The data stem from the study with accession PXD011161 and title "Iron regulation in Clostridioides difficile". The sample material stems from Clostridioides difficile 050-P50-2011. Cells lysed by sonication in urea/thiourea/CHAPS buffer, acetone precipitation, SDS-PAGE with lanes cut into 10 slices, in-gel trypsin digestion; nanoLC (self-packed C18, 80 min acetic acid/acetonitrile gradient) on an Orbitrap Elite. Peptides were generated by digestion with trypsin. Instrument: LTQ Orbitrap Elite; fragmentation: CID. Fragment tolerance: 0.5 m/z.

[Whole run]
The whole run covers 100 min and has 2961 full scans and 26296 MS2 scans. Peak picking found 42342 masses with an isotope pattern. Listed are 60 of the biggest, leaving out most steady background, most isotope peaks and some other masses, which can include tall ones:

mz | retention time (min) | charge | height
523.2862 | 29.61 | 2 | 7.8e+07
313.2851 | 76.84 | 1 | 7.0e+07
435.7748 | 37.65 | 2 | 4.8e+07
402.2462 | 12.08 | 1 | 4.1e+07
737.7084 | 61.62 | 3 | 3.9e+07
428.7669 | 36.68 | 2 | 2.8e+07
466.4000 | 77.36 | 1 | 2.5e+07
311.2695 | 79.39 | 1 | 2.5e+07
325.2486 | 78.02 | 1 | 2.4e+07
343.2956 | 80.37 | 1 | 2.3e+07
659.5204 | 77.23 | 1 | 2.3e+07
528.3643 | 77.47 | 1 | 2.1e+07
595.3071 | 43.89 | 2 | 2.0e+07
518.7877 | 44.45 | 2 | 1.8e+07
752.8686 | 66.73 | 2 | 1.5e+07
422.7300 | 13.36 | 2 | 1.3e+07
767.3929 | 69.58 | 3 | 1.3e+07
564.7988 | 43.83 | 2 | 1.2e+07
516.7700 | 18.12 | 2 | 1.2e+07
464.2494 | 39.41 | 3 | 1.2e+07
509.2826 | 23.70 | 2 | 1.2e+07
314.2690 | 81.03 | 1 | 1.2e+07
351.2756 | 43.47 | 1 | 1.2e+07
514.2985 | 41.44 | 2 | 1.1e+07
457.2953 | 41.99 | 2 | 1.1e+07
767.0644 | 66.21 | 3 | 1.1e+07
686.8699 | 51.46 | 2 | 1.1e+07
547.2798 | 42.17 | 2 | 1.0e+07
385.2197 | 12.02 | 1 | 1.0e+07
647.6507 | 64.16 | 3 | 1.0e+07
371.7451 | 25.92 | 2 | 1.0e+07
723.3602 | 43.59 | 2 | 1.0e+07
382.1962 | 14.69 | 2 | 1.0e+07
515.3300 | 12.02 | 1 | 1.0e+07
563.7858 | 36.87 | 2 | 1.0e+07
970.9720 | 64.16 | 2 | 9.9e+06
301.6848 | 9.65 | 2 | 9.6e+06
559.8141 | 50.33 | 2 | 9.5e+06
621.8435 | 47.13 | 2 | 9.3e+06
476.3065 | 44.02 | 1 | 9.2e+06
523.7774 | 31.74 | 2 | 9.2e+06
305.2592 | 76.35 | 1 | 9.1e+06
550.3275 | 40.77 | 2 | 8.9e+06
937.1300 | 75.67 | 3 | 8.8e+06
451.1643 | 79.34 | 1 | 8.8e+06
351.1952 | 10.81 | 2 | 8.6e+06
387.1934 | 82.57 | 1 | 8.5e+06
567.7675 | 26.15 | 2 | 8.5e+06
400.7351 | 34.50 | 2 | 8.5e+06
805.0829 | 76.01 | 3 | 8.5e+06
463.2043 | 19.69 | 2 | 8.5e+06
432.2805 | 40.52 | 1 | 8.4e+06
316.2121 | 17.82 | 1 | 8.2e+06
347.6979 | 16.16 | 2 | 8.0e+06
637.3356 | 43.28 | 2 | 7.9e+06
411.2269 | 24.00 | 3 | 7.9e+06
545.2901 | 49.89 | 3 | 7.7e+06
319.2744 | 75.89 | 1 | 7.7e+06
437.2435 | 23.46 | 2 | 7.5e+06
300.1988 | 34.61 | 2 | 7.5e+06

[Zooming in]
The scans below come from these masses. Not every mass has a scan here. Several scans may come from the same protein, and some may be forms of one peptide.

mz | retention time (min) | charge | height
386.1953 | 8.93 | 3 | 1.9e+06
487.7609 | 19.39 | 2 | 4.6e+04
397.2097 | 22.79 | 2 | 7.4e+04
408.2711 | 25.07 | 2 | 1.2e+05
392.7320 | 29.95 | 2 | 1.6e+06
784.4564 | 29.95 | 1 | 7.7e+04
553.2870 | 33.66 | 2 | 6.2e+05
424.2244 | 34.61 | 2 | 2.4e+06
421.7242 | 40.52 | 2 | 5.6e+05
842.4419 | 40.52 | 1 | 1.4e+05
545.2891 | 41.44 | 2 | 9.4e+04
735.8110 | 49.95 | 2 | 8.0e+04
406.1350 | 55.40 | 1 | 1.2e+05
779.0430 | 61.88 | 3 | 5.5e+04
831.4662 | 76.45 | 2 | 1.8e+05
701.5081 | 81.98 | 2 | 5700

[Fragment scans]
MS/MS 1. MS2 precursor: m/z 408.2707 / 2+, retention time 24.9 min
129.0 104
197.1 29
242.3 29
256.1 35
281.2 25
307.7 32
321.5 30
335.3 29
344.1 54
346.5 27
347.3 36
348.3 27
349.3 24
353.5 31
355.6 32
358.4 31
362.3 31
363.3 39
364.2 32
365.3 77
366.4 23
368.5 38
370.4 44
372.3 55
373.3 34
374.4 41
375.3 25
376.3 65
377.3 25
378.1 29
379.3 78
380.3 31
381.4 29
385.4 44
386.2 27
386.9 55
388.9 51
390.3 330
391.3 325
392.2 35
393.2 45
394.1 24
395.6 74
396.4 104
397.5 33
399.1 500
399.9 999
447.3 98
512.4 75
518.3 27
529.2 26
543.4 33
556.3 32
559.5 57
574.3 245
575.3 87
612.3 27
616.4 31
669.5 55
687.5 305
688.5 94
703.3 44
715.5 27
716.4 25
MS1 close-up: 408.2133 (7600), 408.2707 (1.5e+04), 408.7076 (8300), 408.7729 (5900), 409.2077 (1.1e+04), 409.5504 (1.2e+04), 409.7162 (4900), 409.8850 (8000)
Candidates, best first: {"KASIVIGK": "45%", "KLTVNIK": "5%"}
Assigned peaks, assuming the first: {"y6+": 616.4, "y7+ +A": 687.5, "b6+": 612.3, "y1-H2O+": 129.0, "y5-NH3+": 512.4, "parent-H2O++": 399.1, "y7+ 13C": 688.5}

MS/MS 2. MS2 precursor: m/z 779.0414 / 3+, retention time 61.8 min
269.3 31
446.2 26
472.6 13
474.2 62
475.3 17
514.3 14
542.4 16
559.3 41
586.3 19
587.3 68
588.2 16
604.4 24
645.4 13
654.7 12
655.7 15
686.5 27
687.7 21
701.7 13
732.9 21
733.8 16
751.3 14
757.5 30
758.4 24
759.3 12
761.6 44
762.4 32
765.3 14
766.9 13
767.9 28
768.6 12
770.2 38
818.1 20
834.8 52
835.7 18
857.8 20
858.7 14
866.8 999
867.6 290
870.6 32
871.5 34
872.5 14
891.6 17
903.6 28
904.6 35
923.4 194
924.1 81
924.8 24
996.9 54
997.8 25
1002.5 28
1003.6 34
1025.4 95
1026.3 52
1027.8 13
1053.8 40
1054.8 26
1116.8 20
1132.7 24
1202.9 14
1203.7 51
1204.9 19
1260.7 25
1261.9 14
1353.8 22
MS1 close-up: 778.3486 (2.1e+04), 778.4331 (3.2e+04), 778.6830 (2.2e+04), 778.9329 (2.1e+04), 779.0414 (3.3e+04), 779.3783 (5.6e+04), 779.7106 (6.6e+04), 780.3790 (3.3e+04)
Candidates, best first: {"NN[Deamidated]GGFIPGIRPGEPTM[Oxidation]DYLNR": "80%", "N[Deamidated]NGGFIPGIRPGEPTM[Oxidation]DYLNR": "5%"}
Assigned peaks, assuming the first: {"y8+": 1025.4, "y12++": 732.9, "y14++ +GI": 818.1, "y15++ +P": 866.8, "y16++ +I": 923.4, "y19++ +GGF": 1053.8, "b6+": 604.4, "b9+ +PGI": 871.5, "b5-NH3+": 474.2, "b6-NH3+": 587.3, "b5-NH3+ 13C": 475.3, "b6-NH3+ 13C": 588.2, "b9+ 13C": 872.5, "y8+ 13C": 1026.3}

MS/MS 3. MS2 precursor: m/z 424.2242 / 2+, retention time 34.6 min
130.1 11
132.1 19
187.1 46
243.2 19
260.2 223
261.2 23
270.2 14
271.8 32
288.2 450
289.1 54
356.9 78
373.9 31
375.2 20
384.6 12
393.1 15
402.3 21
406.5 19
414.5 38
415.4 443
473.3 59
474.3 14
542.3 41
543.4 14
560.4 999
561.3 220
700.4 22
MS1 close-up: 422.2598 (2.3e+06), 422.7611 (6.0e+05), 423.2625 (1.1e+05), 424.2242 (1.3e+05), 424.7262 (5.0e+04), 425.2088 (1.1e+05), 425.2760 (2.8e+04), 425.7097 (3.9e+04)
Candidates, best first: {"TWSANLR": "99%"}
Assigned peaks: {"y3+ +NLR": 402.3, "y4+ +A": 473.3, "y5+ +S": 560.4, "y6++ +W": 373.9, "b3+ +TWS": 375.2, "y5-H2O++": 271.8, "a2+": 260.2, "b2+ or y2+": 288.2, "parent-H2O++": 415.4, "y4+ 13C": 474.3, "y5+ 13C": 561.3}

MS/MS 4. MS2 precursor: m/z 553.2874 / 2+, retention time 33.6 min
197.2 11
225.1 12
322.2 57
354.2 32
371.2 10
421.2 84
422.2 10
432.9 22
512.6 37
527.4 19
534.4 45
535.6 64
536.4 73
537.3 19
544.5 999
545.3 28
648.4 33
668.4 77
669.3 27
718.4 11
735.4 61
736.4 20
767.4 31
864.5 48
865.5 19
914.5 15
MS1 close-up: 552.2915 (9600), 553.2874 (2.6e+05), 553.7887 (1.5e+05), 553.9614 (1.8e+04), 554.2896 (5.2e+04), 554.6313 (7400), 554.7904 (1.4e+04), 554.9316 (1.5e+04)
Candidates, best first: {"QLESNLVM[Oxidation]R": "99%"}
Assigned peaks: {"y2+ +M[Oxidation]R": 322.2, "y3+ +V": 421.2, "y4+ +L": 534.4, "y5+ +N": 648.4, "y6+ +S": 735.4, "y7+ +E": 864.5, "y7++": 432.9, "b3+ +QLE": 371.2, "b3-NH3+": 354.2, "b6-NH3+": 668.4, "b7-NH3+": 767.4, "b8-NH3+": 914.5, "parent-H2O++": 544.5, "y3+ 13C": 422.2, "b6-NH3+ 13C": 669.3, "y6+ 13C": 736.4, "y7+ 13C": 865.5}

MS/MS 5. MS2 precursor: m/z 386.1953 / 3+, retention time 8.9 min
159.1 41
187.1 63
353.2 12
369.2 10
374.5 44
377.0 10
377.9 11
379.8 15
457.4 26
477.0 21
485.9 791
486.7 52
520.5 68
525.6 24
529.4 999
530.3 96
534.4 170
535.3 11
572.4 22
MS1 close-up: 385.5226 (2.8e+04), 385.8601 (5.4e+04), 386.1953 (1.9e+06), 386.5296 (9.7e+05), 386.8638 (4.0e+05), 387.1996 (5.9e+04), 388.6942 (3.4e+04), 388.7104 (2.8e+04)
Candidates, best first: {"VSGNQVSHSNK": "99%"}
Assigned peaks: {"y5+": 572.4, "y8++ +NQV": 457.4, "y9++ +G": 485.9, "y10++ +S": 529.4, "b2+ +VS": 187.1, "y9-H2O++": 477.0, "y10-H2O++": 520.5, "a2+": 159.1}

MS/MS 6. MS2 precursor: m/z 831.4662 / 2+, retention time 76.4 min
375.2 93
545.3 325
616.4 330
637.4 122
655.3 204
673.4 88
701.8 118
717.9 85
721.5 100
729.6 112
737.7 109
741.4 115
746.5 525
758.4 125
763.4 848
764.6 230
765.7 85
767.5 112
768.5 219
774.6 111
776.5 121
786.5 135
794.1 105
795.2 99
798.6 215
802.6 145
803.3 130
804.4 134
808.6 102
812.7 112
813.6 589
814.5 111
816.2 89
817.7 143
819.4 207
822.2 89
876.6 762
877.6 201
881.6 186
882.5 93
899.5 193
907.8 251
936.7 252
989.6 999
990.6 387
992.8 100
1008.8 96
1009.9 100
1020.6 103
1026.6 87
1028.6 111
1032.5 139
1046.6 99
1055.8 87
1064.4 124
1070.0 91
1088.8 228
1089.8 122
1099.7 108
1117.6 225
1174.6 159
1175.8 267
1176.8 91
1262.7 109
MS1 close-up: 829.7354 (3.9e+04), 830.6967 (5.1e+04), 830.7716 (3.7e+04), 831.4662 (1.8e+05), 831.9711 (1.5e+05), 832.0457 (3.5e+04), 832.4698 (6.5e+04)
Candidates, best first: {"GIGN[Deamidated]GSSVIIFAGIISR": "95%"}
Assigned peaks: {"y3+ +ISR": 375.2, "y5+ +GI": 545.3, "y6+ +A": 616.4, "y7+ +F": 763.4, "y8+ +I": 876.6, "y9+ +I": 989.6, "y10+ +V": 1088.8, "y11+ +S": 1175.8, "y12+ +S": 1262.7, "y14++ +N[Deamidated]G": 717.9, "y15++ +G": 746.5, "b8+": 673.4, "b9+ +I": 786.5, "b10+ +I": 899.5, "b11+ +F": 1046.6, "b12+ +A": 1117.6, "b13+ +G": 1174.6, "b8-H2O+": 655.3, "b9-H2O+": 768.5, "b10-H2O+": 881.6, "b11-H2O+": 1028.6, "b12-H2O+": 1099.7, "a9+": 758.4, "y7+ 13C": 764.6, "y8+ 13C": 877.6, "y9+ 13C": 990.6, "y10+ 13C": 1089.8, "y11+ 13C": 1176.8}

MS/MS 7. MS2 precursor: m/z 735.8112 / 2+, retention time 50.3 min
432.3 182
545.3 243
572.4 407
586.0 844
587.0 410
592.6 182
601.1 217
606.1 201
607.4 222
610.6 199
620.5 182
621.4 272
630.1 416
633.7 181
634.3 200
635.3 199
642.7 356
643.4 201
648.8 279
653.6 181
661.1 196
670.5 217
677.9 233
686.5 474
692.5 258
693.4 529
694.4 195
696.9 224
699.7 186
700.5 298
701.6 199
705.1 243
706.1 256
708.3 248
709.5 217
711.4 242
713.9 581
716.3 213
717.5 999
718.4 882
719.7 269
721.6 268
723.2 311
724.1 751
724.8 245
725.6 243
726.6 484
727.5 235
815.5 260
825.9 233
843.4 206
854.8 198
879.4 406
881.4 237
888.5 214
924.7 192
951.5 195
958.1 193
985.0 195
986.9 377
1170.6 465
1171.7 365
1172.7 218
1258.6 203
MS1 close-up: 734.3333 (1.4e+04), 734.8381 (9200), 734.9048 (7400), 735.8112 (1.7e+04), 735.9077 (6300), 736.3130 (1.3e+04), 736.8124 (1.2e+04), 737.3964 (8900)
Candidates, best first: no reliable match

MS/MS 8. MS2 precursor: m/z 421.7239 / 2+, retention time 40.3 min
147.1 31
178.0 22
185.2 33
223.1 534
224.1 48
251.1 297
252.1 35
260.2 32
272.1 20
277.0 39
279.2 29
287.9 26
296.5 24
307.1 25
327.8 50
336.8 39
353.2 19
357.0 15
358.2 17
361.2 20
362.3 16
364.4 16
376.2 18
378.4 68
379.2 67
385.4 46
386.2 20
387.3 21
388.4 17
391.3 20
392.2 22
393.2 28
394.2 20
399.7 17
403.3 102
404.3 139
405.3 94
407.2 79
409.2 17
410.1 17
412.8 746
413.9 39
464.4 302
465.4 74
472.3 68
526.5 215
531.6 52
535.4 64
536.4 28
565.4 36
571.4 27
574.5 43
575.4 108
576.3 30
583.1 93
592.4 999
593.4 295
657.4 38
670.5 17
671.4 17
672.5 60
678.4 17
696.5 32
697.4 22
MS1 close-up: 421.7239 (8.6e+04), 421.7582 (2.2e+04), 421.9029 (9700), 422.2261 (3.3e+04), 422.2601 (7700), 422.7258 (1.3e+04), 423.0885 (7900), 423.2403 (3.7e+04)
Candidates, best first: {"SYQGFLK": "99%"}
Assigned peaks: {"y1+ +K": 147.1, "y2+ +L": 260.2, "y3+ +F": 407.2, "y4+ +G": 464.4, "y5+ +Q": 592.4, "b2+ +SY": 251.1, "b5+ +QGF": 583.1, "y5-NH3+": 575.4, "b3-H2O+": 361.2, "a2+": 223.1, "parent-H2O++": 412.8, "y4+ 13C": 465.4, "y5-NH3+ 13C": 576.3, "y5+ 13C": 593.4}

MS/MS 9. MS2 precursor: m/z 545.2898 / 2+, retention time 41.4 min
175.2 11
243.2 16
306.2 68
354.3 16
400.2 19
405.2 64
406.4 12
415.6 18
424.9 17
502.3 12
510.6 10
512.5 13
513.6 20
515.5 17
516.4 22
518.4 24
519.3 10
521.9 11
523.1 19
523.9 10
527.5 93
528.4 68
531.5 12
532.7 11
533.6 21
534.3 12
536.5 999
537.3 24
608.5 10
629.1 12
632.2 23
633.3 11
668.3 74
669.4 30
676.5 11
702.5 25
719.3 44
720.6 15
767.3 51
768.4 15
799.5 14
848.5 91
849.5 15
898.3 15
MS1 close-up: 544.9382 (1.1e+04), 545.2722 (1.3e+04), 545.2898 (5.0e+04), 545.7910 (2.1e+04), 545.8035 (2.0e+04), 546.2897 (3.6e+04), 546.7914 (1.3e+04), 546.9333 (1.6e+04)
Compared with scan 4, this peptide measures about 16.00 Da lighter. Moved by the same mass: scan 4's y2+ to 306.2, y3+ to 405.2, y4+ to 518.4, y6+ to 719.3, y7+ to 848.5.
Candidates, best first: {"QLESNLVMR": "99%"}
Assigned peaks: {"y2+ +MR": 306.2, "y3+ +V": 405.2, "y4+ +L": 518.4, "y6+ +SN": 719.3, "y7+ +E": 848.5, "y6-NH3+": 702.5, "b6-NH3+": 668.3, "b7-NH3+": 767.3, "parent-H2O++": 536.5, "y3+ 13C": 406.4, "y4+ 13C": 519.3, "b6-NH3+ 13C": 669.4, "b7-NH3+ 13C": 768.4, "y7+ 13C": 849.5}

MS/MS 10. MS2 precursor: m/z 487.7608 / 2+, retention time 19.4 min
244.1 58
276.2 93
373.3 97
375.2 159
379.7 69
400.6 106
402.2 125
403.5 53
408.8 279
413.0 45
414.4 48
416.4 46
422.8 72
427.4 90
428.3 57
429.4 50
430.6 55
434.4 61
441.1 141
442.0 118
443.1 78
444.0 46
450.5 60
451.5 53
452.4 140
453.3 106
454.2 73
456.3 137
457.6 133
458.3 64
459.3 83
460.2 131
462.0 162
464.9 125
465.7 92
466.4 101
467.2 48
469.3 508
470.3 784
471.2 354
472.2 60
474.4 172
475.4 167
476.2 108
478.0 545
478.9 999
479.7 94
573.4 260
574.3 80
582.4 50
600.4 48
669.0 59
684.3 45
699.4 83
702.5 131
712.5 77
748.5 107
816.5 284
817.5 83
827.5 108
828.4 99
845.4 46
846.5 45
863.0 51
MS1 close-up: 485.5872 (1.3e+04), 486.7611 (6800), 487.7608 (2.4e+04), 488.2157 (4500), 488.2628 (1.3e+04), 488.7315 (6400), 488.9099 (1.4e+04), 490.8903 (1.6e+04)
Candidates, best first: {"ASNEVVVEK": "99%"}
Assigned peaks: {"y2+ +EK": 276.2, "y3+ +V": 375.2, "y4+ +V": 474.4, "y5+ +V": 573.4, "y6+ +E": 702.5, "y7+ +N": 816.5, "y7++": 408.8, "y8++ +S": 452.4, "b4+": 402.2, "b6+ +VV": 600.4, "b7+ +V": 699.4, "y4-H2O+": 456.3, "y6-H2O+": 684.3, "b6-H2O+": 582.4, "parent-H2O++": 478.9, "y5+ 13C": 574.3, "y7+ 13C": 817.5}

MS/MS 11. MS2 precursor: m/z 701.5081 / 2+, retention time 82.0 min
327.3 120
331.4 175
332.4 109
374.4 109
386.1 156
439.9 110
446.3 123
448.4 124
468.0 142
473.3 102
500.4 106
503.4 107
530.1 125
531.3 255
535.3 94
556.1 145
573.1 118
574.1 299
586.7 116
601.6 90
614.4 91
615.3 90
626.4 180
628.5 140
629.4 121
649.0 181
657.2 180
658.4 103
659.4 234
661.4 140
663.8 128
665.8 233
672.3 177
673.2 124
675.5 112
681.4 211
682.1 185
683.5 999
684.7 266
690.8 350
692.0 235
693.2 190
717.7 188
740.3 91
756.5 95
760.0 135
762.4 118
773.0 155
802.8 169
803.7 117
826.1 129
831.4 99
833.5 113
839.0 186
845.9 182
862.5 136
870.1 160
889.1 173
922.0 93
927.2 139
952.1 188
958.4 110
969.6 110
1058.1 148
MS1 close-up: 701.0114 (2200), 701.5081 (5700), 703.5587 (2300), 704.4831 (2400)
Candidates, best first: unknown

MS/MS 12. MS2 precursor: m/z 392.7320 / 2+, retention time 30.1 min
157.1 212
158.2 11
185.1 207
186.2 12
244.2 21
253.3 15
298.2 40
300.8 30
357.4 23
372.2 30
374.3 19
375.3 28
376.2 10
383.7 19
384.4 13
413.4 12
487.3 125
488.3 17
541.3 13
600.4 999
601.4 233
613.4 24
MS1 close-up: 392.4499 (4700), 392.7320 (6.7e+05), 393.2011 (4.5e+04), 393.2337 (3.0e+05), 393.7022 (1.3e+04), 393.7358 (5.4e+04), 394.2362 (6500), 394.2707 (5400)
Candidates, best first: {"AIIDGAPK": "99%"}
Assigned peaks: {"y2+ +PK": 244.2, "y4+ +GA": 372.2, "y5+ +D": 487.3, "y6+ +I": 600.4, "y6++": 300.8, "y7++ +I": 357.4, "b2+ +AI": 185.1, "a2+": 157.1, "y5+ 13C": 488.3, "y6+ 13C": 601.4}

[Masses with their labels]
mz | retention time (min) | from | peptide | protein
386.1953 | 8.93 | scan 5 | VSGNQVSHSNK | rpmB
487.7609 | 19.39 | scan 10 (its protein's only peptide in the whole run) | ASNEVVVEK | ABC transporter permease (A0AB74QDX3) (rests on one peptide)
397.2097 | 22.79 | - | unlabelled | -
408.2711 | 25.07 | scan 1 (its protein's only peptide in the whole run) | KASIVIGK (only a guess) | EIIBCA-Man (A0A6N2ZKQ6), if the peptide is right (rests on one peptide)
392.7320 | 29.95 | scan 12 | AIIDGAPK | rpmB
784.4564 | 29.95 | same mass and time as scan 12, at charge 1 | AIIDGAPK | rpmB
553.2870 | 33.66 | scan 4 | QLESNLVM[Oxidation]R | prlA
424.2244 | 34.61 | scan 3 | TWSANLR | rpmB
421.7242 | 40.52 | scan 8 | SYQGFLK | prlA
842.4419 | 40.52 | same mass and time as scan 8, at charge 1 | SYQGFLK | prlA
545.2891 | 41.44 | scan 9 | QLESNLVMR | prlA
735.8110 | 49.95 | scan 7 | unlabelled | -
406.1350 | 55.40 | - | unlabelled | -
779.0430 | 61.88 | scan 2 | NN[Deamidated]GGFIPGIRPGEPTM[Oxidation]DYLNR (site uncertain) | prlA
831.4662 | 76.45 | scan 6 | GIGN[Deamidated]GSSVIIFAGIISR | prlA
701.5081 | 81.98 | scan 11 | unlabelled | -

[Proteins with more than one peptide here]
- Scans 2, 4, 6, 8 and 9: 4 peptides of Protein translocase subunit SecY (prlA, A0AAX3H4F5). These scans cover residues 170-186, 336-356 and 407-422 of its 422 residues.
- Scans 3, 5 and 12: 3 peptides of Large ribosomal subunit protein bL28 (rpmB, Q182Q0). These scans cover residues 13-23, 28-34 and 38-45 of its 62 residues.